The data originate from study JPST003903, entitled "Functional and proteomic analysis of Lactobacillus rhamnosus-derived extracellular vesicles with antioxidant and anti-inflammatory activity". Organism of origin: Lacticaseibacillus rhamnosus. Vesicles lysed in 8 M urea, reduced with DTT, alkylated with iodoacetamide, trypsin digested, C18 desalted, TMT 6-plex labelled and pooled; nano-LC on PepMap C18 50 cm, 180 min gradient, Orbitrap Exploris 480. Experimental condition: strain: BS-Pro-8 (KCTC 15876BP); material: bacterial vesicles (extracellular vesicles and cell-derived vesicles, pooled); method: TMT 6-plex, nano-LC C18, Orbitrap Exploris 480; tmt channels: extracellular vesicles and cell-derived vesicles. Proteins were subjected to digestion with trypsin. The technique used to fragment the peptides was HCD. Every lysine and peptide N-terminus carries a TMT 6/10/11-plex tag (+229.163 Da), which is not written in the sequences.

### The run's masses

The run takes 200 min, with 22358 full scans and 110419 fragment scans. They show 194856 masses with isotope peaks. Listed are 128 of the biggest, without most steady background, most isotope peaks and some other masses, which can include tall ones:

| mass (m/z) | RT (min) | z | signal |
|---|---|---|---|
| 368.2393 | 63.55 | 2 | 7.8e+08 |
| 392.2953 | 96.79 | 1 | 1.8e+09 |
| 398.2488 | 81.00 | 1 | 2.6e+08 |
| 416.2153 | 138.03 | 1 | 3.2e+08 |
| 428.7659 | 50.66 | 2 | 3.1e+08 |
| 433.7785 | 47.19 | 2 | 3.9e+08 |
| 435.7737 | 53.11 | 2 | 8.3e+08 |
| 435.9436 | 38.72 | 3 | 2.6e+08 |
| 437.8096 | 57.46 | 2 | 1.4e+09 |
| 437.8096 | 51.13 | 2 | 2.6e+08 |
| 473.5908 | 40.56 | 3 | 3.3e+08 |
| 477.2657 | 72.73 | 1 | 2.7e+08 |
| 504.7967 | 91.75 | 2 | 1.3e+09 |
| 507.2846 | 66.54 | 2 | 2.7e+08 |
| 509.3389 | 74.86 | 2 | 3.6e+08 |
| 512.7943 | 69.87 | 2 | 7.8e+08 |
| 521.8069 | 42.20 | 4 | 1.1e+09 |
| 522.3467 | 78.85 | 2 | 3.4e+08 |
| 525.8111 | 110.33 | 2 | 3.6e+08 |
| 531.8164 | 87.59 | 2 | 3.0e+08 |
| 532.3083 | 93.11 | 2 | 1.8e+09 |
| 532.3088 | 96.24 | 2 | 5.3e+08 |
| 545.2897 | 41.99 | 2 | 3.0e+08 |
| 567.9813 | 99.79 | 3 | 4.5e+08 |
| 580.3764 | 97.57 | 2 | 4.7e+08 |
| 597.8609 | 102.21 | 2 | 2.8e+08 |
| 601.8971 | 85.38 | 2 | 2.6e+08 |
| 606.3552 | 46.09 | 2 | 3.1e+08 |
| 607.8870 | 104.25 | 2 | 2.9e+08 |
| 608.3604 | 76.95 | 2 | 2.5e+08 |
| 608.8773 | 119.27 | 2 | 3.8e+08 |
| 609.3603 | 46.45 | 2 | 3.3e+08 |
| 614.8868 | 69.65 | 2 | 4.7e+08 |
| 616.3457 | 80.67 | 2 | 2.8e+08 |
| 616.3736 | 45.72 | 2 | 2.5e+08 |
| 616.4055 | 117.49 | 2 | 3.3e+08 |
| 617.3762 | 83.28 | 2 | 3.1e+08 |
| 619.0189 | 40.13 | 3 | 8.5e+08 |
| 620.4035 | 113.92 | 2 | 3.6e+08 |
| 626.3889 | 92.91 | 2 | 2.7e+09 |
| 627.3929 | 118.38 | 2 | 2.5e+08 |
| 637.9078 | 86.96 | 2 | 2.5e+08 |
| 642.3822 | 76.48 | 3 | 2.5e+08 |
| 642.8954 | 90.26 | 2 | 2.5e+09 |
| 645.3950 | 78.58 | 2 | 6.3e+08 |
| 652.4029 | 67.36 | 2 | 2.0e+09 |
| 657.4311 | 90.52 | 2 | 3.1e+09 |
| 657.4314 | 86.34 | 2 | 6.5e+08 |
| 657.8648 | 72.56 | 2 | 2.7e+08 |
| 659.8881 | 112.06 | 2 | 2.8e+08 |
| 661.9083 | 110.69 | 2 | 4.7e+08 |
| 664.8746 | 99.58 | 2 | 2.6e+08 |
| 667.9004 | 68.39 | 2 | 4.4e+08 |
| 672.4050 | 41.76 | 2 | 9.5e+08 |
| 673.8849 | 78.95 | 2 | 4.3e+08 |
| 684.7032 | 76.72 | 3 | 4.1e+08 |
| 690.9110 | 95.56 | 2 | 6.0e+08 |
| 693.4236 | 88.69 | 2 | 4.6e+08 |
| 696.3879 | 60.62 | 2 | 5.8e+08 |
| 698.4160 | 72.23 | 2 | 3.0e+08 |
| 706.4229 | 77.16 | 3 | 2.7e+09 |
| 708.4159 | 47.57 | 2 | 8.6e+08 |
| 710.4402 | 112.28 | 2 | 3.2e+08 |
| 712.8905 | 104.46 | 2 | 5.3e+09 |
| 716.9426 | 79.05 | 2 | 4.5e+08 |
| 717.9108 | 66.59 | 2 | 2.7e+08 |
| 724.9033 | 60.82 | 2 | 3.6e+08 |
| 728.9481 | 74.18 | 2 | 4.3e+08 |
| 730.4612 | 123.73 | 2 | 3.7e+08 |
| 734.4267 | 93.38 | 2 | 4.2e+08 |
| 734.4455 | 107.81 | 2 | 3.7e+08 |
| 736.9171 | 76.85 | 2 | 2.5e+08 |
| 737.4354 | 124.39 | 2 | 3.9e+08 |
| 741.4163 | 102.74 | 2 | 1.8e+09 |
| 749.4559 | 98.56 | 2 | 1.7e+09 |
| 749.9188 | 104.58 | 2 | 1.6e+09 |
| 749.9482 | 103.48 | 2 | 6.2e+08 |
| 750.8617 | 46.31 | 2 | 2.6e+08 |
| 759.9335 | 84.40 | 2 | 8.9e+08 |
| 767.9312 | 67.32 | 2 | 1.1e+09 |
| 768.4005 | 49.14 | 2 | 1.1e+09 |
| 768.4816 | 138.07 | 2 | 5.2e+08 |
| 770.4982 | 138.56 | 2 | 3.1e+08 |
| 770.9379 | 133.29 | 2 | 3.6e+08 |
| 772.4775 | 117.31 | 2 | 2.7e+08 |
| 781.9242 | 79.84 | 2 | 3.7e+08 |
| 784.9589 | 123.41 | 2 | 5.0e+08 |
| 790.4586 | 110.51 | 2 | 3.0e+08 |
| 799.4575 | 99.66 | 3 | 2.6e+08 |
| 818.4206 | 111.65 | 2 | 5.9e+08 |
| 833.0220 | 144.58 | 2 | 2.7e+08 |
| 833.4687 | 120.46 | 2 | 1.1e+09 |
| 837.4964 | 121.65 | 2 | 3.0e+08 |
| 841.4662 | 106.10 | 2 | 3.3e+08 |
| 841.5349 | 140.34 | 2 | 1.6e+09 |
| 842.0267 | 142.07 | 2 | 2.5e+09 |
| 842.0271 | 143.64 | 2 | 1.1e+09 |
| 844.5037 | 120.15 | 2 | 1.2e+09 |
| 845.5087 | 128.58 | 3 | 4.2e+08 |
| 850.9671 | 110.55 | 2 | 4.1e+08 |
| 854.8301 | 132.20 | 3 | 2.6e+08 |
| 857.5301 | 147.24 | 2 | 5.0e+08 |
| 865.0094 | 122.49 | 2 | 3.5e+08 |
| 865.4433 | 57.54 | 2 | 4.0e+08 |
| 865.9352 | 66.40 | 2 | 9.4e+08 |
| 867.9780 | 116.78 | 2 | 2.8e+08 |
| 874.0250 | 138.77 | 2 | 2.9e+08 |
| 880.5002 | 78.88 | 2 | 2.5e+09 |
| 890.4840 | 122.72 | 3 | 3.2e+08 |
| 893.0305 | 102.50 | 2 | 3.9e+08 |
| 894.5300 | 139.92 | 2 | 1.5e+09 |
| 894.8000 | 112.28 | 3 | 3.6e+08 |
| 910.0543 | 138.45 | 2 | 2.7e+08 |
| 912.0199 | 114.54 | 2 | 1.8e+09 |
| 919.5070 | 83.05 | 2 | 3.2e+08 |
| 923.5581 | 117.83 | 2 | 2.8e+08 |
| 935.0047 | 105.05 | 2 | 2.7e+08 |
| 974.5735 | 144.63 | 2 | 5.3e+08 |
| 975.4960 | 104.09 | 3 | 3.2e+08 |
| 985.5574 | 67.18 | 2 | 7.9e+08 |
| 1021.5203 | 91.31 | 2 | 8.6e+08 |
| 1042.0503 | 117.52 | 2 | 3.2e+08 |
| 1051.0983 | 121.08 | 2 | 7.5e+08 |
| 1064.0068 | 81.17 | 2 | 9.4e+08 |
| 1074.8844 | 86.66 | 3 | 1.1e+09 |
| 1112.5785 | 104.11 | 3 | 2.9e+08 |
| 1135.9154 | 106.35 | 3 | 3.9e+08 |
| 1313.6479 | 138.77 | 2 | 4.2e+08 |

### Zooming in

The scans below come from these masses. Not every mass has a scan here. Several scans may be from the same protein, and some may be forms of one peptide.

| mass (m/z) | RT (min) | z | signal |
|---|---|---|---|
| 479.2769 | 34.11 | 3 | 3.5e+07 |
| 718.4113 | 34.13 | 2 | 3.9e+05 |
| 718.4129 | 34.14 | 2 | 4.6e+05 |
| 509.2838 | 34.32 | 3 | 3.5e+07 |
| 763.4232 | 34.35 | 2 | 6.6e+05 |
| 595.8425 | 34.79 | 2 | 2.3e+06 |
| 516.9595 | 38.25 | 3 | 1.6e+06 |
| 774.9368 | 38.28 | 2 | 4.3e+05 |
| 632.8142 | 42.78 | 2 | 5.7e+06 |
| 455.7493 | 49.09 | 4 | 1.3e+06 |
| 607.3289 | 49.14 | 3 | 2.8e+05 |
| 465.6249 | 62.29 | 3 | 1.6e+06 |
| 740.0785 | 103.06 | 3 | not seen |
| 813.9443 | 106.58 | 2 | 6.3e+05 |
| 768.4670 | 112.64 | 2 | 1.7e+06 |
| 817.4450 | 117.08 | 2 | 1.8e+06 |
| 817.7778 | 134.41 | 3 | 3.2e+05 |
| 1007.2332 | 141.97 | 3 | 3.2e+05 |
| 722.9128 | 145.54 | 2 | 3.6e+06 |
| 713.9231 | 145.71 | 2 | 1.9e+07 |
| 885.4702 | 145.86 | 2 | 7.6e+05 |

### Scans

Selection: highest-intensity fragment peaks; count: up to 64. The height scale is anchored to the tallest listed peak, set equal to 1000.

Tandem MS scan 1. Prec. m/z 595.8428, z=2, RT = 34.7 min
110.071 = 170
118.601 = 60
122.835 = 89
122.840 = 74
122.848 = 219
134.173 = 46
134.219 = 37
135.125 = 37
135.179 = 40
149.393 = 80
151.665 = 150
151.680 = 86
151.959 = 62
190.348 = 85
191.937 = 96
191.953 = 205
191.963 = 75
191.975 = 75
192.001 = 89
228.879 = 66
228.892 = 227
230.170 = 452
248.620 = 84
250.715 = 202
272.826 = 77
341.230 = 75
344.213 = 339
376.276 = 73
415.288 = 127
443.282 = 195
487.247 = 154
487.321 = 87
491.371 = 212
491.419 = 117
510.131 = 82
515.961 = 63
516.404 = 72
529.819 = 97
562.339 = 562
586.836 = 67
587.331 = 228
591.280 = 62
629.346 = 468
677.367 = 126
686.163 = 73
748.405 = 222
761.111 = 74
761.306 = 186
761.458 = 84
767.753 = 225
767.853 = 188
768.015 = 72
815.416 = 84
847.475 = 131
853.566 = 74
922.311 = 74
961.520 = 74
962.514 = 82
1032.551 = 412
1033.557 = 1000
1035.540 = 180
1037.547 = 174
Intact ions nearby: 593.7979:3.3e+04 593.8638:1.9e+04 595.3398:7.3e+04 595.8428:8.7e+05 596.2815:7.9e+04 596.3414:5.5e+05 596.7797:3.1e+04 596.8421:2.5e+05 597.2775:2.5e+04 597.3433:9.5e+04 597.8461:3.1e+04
Fragment matches:
y1	376.276
y3	562.339
y4	677.367
y5	748.405
y6	847.475
b1	344.213
b2	443.282
b4	629.346
b6	815.416
a2	415.288
prec-H2O^2+	586.836
prec-NH3^2+	587.331
intact tag	230.170
Peptide call: NVADGEK, very high, 99%

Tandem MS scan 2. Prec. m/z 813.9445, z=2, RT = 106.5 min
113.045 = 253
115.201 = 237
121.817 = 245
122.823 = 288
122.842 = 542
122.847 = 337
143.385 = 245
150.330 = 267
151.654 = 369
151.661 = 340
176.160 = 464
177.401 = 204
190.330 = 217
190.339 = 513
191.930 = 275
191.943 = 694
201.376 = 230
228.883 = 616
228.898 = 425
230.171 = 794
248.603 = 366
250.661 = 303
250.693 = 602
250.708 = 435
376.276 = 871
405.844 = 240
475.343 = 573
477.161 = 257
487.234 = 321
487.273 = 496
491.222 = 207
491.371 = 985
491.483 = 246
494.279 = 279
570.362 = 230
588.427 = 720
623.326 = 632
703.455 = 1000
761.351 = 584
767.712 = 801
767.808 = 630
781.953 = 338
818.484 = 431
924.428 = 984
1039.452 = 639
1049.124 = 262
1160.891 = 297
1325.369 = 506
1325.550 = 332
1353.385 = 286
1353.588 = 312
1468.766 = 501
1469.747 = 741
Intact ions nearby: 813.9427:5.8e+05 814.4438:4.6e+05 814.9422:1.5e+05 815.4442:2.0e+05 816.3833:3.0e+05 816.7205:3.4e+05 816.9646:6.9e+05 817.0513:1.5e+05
Fragment matches:
y1	376.276
y2	475.343
y3	588.427
y4	703.455
y5	818.484
b2	494.279
b3	623.326
b5	924.428
b6	1039.452
intact tag	230.171
Peptide call: TYEWN[Deamidated]DIVK, very high, 99%

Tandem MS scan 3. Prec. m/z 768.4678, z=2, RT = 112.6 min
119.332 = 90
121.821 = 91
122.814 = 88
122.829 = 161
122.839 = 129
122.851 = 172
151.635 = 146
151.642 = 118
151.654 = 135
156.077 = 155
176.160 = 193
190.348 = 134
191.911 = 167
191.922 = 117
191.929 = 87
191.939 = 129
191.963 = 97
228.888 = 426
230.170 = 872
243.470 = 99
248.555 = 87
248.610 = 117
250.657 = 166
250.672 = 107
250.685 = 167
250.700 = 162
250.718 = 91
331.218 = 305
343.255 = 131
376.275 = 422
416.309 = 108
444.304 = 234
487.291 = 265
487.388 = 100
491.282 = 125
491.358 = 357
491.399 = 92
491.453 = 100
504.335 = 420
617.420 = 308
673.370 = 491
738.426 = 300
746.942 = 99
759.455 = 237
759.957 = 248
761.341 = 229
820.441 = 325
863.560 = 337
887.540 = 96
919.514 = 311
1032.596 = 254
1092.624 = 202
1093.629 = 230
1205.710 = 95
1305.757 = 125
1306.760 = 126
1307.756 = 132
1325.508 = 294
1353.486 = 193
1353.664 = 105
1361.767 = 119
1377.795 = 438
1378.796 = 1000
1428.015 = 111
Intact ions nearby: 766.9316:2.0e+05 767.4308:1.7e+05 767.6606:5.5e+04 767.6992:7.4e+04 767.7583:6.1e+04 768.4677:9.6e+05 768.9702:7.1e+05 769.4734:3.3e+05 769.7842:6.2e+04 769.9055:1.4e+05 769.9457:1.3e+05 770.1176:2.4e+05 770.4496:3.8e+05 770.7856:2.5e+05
Fragment matches:
y1	376.275
y2	504.335
y3	617.420
y5	863.560
y8	1092.624
y9	1205.710
b1	331.218
b2	444.304
b5	673.370
b6	820.441
b7	919.514
b8	1032.596
a2	416.309
prec-H2O^2+	759.455
prec-NH3^2+	759.957
intact tag	230.170
y8 iso1	1093.629
Peptide call: TLGGDFVIQK, very high, 99%

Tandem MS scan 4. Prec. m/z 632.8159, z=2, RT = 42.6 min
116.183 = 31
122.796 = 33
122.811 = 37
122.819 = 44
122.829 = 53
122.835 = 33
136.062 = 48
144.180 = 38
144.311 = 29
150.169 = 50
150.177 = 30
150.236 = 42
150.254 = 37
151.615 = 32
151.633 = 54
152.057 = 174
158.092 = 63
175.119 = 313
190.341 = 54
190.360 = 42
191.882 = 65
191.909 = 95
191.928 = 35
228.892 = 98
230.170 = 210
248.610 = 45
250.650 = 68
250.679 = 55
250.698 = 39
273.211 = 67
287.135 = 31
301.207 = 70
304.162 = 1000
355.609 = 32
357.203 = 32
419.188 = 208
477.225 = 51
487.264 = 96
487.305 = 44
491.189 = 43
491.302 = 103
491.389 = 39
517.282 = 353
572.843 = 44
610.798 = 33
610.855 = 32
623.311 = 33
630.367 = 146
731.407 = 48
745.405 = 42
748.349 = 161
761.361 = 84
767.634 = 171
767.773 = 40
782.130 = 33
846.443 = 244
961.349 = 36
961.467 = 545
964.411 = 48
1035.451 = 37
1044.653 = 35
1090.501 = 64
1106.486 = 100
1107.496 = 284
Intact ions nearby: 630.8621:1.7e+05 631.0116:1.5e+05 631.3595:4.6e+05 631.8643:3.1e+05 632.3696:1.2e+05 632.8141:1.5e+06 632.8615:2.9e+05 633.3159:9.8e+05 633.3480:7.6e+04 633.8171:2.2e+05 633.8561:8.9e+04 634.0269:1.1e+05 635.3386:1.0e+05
Fragment matches:
y1	175.119
y2	304.162
y3	419.188
y6	748.349
y8	964.411
b1	301.207
b3	517.282
b4	630.367
b5	731.407
b6	846.443
b7	961.467
b8	1090.501
y1-NH3	158.092
y2-NH3	287.135
a1	273.211
intact tag	230.170
Peptide call: ATDLTDDER, very high, 99%

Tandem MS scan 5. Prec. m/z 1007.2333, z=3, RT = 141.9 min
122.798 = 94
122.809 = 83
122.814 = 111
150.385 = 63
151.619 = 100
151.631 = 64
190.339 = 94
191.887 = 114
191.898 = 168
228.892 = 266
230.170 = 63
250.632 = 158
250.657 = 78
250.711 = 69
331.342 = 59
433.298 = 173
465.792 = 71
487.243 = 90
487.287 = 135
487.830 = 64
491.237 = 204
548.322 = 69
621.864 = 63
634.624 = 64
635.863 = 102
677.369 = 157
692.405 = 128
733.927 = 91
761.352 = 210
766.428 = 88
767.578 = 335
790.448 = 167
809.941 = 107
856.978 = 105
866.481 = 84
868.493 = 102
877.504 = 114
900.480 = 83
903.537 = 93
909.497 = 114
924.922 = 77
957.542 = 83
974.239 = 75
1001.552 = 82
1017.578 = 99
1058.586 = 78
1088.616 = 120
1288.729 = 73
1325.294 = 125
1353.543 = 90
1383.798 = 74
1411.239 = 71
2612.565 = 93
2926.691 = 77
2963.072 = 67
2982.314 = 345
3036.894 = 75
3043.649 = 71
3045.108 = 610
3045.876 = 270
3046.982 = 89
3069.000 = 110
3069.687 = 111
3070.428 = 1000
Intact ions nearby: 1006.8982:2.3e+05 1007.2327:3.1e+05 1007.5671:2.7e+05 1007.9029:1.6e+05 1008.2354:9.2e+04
Fragment matches:
y2	433.298
y3	548.322
y4	677.369
y5	790.448
y6	903.537
y7	1017.578
y8	1088.616
y10	1288.729
b4^2+	465.792
b7^2+	635.863
b8	1383.798
b8^2+	692.405
b12^2+	909.497
b14^2+	1001.552
b15^2+	1058.586
y13-NH3^2+	809.941
y14-NH3^2+	866.481
b11-H2O^2+	856.978
b12-H2O^2+	900.480
intact tag	230.170
Peptide call: QKTNPNELM[Oxidation]SLSLANLIEDGK at M+1, very high, 99%

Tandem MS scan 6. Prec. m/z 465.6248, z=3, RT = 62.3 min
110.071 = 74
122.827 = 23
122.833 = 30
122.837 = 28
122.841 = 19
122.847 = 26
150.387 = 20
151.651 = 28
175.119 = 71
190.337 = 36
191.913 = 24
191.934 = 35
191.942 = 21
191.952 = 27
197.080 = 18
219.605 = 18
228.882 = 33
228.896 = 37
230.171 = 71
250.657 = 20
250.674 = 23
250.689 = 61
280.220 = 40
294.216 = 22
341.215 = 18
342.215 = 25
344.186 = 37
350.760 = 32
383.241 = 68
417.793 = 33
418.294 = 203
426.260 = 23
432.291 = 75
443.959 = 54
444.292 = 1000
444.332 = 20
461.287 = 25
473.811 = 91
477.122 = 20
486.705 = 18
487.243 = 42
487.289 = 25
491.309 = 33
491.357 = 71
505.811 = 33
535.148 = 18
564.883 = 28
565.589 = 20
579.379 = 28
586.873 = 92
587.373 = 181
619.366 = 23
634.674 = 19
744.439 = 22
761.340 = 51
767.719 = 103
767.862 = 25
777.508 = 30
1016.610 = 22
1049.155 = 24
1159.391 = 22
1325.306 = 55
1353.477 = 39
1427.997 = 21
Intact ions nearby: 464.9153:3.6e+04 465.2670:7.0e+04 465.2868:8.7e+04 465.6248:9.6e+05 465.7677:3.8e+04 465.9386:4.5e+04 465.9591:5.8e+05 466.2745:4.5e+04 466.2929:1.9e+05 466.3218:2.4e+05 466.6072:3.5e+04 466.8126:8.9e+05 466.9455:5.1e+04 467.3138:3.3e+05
Fragment matches:
y1	175.119
b1^2+	294.216
b2^2+	350.760
b3^2+	432.291
b4^2+	505.811
y6-CH4SO	744.439
prec-CH4SO^3+	444.292
intact tag	230.171
Peptide call: KLYM[Oxidation]PIR, high, 90%

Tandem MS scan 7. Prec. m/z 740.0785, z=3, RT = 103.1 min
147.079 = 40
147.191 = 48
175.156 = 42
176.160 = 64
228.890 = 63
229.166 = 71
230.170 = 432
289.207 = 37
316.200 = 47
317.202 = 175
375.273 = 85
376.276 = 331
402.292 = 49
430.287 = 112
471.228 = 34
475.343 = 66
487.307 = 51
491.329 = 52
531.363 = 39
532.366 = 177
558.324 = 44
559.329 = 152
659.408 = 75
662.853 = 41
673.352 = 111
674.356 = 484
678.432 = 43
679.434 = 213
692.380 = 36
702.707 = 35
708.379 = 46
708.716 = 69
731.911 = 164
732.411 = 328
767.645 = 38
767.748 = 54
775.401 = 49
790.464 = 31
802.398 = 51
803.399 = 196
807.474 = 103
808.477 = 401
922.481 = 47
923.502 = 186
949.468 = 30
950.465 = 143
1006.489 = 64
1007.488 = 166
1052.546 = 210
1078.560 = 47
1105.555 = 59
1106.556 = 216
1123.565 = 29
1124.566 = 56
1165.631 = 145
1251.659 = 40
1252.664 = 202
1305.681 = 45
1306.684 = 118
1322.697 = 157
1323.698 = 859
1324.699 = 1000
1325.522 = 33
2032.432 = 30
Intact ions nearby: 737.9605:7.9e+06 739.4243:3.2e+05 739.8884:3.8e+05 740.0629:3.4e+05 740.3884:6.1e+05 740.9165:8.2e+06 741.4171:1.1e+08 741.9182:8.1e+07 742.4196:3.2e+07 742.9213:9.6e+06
Fragment matches:
b1	317.202
b2	430.287
b3	559.329
b4	674.356
b5	803.399
b6	950.465
b7	1007.488
b8	1106.556
b9^2+	732.411
a1	289.207
a2	402.292
a5	775.401
a8	1078.560
intact tag	230.170
Peptide call: SIEDEFGVKAAAPVAAGGA, very high, 99%

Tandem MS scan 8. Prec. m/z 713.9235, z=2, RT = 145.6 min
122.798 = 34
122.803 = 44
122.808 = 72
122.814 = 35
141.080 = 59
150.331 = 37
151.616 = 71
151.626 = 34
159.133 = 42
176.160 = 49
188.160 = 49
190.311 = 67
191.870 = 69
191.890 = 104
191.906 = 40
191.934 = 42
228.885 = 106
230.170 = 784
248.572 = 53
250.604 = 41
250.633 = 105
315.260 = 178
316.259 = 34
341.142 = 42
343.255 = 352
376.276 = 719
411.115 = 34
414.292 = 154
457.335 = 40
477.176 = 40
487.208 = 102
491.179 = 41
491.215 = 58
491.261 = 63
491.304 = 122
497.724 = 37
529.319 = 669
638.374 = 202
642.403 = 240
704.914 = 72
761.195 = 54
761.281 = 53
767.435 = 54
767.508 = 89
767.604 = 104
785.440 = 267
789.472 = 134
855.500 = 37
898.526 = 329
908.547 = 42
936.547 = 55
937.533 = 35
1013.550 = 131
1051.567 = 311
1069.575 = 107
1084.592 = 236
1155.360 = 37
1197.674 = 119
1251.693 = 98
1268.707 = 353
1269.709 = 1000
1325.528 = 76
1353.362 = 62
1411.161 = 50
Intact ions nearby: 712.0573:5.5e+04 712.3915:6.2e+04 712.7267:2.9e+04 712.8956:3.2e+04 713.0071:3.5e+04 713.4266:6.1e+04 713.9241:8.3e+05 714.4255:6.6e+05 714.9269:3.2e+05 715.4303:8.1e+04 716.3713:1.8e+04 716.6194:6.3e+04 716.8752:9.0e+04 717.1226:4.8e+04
Fragment matches:
y1	376.276
y2	491.304
y3	638.374
y4	785.440
y5	898.526
y6	1013.550
y7	1084.592
b1	343.255
b2	414.292
b3	529.319
b4	642.403
b5	789.472
b6	936.547
b7	1051.567
y4-H2O	767.435
a1	315.260
a6	908.547
prec-H2O^2+	704.914
intact tag	230.170
Peptide call: LADIFFDK, very high, 99%

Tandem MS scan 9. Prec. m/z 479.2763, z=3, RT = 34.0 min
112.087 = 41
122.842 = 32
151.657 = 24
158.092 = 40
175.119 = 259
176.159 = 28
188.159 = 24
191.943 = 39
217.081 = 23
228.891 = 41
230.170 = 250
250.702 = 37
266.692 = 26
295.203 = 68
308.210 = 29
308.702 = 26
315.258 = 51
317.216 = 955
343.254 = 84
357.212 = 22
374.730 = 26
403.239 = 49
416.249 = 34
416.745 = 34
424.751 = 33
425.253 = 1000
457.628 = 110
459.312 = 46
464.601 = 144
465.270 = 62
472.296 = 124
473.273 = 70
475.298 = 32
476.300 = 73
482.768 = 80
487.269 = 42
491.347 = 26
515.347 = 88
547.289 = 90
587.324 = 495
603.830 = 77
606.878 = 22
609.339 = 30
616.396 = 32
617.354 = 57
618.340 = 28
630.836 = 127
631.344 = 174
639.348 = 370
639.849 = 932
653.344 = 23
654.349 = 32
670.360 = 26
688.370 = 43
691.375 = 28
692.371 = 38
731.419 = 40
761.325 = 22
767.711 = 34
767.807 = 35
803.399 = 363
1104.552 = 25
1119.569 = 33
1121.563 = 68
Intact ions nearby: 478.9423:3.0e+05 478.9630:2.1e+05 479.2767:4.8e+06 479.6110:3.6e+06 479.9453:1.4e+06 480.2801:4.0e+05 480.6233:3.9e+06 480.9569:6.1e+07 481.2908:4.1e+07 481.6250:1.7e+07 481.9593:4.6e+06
Fragment matches:
y1	175.119
y2^2+	266.692
y3^2+	317.216
y4^2+	374.730
y5^2+	425.253
y6^2+	482.768
y7^2+	547.289
b1	343.254
b2	472.296
b3	587.324
b4	688.370
b5	803.399
y1-NH3	158.092
y2-NH3	515.347
y3-NH3	616.396
y3-H2O^2+	308.210
y3-NH3^2+	308.702
y4-NH3	731.419
y5-H2O^2+	416.249
b4-H2O	670.360
a1	315.258
prec-H2O^3+	473.273
internal-DT	217.081
internal-TK	459.312
immonium R-NH3	112.087
intact tag	230.170
Peptide call: IEDTDTKR, very high, 99%

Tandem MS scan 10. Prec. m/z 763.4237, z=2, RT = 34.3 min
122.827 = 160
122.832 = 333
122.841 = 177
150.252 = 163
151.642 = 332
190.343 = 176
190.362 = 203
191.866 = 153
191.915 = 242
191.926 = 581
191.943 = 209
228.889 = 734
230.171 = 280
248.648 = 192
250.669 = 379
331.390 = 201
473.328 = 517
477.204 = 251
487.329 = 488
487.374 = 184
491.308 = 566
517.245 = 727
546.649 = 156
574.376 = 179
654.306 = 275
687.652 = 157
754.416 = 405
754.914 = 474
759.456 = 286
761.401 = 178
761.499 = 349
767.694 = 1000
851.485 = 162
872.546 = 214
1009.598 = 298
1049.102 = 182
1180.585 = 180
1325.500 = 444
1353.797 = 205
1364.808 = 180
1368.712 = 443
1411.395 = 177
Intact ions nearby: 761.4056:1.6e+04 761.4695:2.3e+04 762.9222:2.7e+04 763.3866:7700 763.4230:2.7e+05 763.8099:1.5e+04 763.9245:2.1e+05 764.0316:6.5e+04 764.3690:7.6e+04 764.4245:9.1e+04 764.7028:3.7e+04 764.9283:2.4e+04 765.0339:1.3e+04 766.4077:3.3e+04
Fragment matches:
y2	473.328
y3	574.376
y5	759.456
y6	872.546
y7	1009.598
b3	517.245
b4	654.306
prec-H2O^2+	754.416
prec-NH3^2+	754.914
intact tag	230.171
Peptide call: GDDHIANTPK, very high, 99%

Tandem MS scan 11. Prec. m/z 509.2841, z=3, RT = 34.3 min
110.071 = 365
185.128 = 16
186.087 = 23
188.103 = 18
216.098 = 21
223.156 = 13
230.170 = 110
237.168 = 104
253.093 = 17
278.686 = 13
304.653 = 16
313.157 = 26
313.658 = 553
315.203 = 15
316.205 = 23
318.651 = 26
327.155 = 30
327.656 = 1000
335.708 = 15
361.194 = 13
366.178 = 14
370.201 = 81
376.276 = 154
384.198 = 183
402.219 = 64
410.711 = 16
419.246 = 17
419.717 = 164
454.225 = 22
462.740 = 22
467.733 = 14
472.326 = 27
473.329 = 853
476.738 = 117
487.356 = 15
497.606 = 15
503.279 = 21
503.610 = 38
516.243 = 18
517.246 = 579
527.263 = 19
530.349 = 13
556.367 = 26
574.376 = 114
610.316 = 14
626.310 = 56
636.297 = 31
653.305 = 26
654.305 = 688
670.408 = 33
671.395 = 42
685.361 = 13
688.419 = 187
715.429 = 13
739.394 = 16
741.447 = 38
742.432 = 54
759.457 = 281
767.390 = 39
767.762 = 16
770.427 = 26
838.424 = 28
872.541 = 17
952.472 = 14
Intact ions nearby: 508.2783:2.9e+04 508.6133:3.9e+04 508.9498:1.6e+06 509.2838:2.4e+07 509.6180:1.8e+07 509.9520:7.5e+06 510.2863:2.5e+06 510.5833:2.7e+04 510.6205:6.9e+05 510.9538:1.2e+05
The same neutral mass as scan 10, at another charge and at about the same time. The peaks in common include that scan's b3, b4, y2, y3, y5 and y6.
Fragment matches:
y1	376.276
y2	473.329
y2^2+	237.168
y3	574.376
y4	688.419
y5	759.457
y6	872.541
b2	402.219
b3	517.246
b4	654.305
b4^2+	327.656
b5	767.390
b5^2+	384.198
b6	838.424
b6^2+	419.717
b7	952.472
b7^2+	476.738
b8^2+	527.263
y3-H2O	556.367
y3-H2O^2+	278.686
y4-H2O	670.408
y4-NH3	671.395
y4-H2O^2+	335.708
y5-H2O	741.447
y5-NH3	742.432
b4-H2O	636.297
b4-H2O^2+	318.651
b6-H2O^2+	410.711
b7-H2O^2+	467.733
a4	626.310
a5	739.394
prec-H2O^3+	503.279
prec-NH3^3+	503.610
internal-IA	185.128
internal-AN	186.087
internal-NT-CO	188.103
internal-NT	216.098
internal-DH	253.093
internal-DHI	366.178
immonium H	110.071
intact tag	230.170
Peptide call: GDDHIANTPK, very high, 99%

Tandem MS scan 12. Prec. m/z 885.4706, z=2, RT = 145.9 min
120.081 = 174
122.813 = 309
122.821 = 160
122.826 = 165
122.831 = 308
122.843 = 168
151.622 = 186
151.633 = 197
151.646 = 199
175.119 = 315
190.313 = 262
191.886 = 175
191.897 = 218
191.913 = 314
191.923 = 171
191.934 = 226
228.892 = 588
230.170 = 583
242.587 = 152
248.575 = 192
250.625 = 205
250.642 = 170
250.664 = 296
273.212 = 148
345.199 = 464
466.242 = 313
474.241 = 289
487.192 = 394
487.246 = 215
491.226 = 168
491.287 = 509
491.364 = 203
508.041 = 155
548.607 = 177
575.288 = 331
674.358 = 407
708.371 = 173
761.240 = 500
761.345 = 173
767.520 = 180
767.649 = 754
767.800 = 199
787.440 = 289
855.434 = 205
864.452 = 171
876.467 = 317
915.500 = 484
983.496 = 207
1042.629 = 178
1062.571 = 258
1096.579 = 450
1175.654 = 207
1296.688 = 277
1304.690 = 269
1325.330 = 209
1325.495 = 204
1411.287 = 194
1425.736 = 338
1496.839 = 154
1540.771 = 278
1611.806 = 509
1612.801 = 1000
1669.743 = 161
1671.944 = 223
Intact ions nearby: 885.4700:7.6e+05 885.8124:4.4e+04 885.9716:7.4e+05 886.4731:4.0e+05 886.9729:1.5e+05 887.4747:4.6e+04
Fragment matches:
y1	175.119
y3	466.242
y5	708.371
y6	855.434
y7	983.496
y8	1096.579
y10	1296.688
y11	1425.736
b1	345.199
b2	474.241
b3	575.288
b4	674.358
b5	787.440
b6	915.500
b7	1062.571
b8	1175.654
b9	1304.690
prec-H2O^2+	876.467
immonium F	120.081
intact tag	230.170
Peptide call: DETVLQFIEQYR, very high, 99%

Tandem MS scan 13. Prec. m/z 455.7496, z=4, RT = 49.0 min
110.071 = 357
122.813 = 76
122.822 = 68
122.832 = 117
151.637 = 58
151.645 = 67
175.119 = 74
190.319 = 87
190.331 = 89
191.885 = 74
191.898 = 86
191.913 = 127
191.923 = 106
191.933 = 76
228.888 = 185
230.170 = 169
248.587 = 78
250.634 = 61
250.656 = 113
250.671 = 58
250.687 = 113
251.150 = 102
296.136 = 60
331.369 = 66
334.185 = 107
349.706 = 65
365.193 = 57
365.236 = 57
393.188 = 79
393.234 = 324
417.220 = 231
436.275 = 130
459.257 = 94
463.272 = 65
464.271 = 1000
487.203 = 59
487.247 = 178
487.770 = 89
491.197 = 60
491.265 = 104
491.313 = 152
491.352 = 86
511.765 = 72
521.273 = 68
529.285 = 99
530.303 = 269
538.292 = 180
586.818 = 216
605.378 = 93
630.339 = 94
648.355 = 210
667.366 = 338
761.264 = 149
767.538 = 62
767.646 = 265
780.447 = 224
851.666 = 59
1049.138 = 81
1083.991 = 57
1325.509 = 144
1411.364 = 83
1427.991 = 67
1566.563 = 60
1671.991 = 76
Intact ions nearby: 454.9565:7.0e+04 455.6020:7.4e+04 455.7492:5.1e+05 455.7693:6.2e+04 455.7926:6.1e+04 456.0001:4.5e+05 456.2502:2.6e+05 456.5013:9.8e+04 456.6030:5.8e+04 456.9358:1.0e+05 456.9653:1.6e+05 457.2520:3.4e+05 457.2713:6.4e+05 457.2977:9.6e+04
Fragment matches:
y1	175.119
y4	417.220
y5	530.303
y6	667.366
y6^2+	334.185
y7	780.447
y8^2+	459.257
y9^2+	487.770
y10^2+	538.292
y11^2+	586.818
y12^2+	630.339
b1	393.234
b2	464.271
b4	648.355
y10-H2O^2+	529.285
b8-H2O^2+	511.765
a1	365.236
a2	436.275
internal-HL	251.150
internal-TGH	296.136
internal-PTGH	393.188
immonium H	110.071
intact tag	230.170
Peptide call: YAPSPTGHLHIGNAR, very high, 99%

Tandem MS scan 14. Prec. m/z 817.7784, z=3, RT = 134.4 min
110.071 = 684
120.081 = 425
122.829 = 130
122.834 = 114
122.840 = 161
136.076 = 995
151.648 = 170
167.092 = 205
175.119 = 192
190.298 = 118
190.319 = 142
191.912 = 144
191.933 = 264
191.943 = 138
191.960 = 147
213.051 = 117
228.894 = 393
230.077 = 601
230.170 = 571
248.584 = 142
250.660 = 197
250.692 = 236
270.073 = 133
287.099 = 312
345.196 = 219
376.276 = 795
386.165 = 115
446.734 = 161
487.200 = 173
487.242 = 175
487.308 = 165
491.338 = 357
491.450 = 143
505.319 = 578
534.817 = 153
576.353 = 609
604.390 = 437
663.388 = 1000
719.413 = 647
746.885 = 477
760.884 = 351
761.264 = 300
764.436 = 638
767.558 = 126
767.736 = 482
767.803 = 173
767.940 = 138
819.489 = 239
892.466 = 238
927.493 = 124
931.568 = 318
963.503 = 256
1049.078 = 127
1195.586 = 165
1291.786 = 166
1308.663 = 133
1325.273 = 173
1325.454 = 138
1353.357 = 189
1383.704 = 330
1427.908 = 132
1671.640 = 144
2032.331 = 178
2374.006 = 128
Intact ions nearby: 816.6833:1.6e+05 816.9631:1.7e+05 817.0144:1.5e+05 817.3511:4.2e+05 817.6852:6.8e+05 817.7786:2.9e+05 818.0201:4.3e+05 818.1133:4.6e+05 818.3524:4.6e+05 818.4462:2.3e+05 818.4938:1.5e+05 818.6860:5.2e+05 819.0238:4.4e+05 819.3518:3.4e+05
Fragment matches:
y1	376.276
y3	604.390
y4	719.413
y6	931.568
y7^2+	534.817
y10^2+	663.388
b6	892.466
b7	963.503
b11	1383.704
b12^2+	760.884
b9-H2O	1195.586
b10-H2O	1308.663
immonium H	110.071
immonium F	120.081
immonium Y	136.076
intact tag	230.170
Peptide call: ALDTFDAYSIGHIVN[Deamidated]EVK, moderate, 65% / ALDTFDAYSIGHIVN[Deamidated]VEK, very low, 25%
Two adjacent residues could be the other way round.

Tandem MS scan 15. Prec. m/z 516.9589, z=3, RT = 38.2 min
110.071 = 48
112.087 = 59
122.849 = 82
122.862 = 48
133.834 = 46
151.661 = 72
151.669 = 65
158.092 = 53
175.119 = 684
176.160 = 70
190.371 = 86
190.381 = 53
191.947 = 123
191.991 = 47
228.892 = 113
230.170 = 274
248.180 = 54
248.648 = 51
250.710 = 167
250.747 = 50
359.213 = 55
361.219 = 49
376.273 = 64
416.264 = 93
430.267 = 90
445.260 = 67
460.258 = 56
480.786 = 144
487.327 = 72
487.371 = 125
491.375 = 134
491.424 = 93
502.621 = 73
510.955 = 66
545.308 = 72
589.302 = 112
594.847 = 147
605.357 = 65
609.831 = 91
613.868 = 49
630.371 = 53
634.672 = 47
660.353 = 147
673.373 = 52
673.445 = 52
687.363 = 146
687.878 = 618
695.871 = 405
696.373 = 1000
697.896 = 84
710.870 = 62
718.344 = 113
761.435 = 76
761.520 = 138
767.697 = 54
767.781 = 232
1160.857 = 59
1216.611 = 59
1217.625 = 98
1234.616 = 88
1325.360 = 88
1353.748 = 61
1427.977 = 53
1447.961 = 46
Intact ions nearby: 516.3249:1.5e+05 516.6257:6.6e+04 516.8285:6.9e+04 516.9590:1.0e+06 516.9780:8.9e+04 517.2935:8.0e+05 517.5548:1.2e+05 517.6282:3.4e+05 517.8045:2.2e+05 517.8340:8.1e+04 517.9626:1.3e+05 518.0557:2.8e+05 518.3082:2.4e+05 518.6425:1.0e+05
Fragment matches:
y1	175.119
y5^2+	416.264
y6^2+	480.786
y7^2+	545.308
y8^2+	609.831
b2	460.258
b3	589.302
b4	718.344
b6^2+	594.847
b7^2+	630.371
b8^2+	687.878
y1-NH3	158.092
prec-H2O^3+	510.955
immonium R-NH3	112.087
intact tag	230.170
Peptide call: TEEELKADR, very high, 99%

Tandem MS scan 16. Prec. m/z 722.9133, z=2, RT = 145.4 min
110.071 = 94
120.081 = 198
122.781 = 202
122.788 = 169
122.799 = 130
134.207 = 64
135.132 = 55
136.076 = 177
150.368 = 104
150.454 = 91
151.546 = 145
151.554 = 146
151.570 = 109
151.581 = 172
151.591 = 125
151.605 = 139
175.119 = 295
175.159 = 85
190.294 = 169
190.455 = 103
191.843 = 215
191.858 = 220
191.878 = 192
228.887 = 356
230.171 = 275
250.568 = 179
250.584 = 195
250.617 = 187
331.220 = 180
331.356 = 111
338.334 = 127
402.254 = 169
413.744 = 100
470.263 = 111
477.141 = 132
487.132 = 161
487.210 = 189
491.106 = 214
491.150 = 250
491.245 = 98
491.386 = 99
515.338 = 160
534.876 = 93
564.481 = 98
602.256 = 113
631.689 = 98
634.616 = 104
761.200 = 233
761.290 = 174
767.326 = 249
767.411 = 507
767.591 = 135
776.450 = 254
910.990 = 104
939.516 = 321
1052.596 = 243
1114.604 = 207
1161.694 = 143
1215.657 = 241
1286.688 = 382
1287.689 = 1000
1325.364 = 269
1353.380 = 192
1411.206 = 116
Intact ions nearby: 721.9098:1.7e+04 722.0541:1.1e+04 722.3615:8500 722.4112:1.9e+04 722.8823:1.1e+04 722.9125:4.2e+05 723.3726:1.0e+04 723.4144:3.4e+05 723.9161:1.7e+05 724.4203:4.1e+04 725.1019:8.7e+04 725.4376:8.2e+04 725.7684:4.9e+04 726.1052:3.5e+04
Fragment matches:
y1	175.119
y9	1114.604
b1	331.220
b2	402.254
b3	515.338
b5	776.450
b6	939.516
b7	1052.596
immonium F	120.081
immonium Y	136.076
intact tag	230.171
Peptide call: TALFNYLFAR, very high, 99%

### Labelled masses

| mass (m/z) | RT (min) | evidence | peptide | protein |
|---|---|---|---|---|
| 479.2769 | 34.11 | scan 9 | IEDTDTKR | gltX |
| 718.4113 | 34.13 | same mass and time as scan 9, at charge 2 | IEDTDTKR | gltX |
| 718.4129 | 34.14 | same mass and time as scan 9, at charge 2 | IEDTDTKR | gltX |
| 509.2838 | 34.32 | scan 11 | GDDHIANTPK | gltX |
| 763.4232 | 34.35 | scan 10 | GDDHIANTPK | gltX |
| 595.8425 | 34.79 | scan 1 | NVADGEK | gltX |
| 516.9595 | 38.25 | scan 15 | TEEELKADR | gltX |
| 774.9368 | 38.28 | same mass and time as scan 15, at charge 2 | TEEELKADR | gltX |
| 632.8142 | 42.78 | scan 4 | ATDLTDDER | gltX |
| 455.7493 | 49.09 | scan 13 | YAPSPTGHLHIGNAR | gltX |
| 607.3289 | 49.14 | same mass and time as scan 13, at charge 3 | YAPSPTGHLHIGNAR | gltX |
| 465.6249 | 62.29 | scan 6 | KLYM[Oxidation]PIR | gltX |
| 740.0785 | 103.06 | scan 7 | SIEDEFGVKAAAPVAAGGA | a variant or close relative of rplL |
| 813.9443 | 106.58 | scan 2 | TYEWN[Deamidated]DIVK | gltX |
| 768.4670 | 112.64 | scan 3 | TLGGDFVIQK | gltX |
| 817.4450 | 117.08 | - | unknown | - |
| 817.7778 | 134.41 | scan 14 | ALDTFDAYSIGHIVN[Deamidated]EVK (uncertain) | gltX, if the peptide is right |
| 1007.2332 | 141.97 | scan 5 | QKTNPNELM[Oxidation]SLSLANLIEDGK at M+1 | gltX |
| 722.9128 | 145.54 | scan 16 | TALFNYLFAR | gltX |
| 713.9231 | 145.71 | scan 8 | LADIFFDK | gltX |
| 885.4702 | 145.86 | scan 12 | DETVLQFIEQYR | gltX |

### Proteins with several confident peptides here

- Scans 1, 2, 3, 4, 5, 6, 8, 9, 10, 11, 12, 13, 15 and 16: 13 peptides of Glutamate--tRNA ligase (gltX, A0AAP8IY40). These scans cover residues 10-34, 44-58, 112-120, 169-177, 186-195, 221-230, 264-275, 340-360, 393-409 and 456-462 of its 497 residues. Scan 14 may belong here too.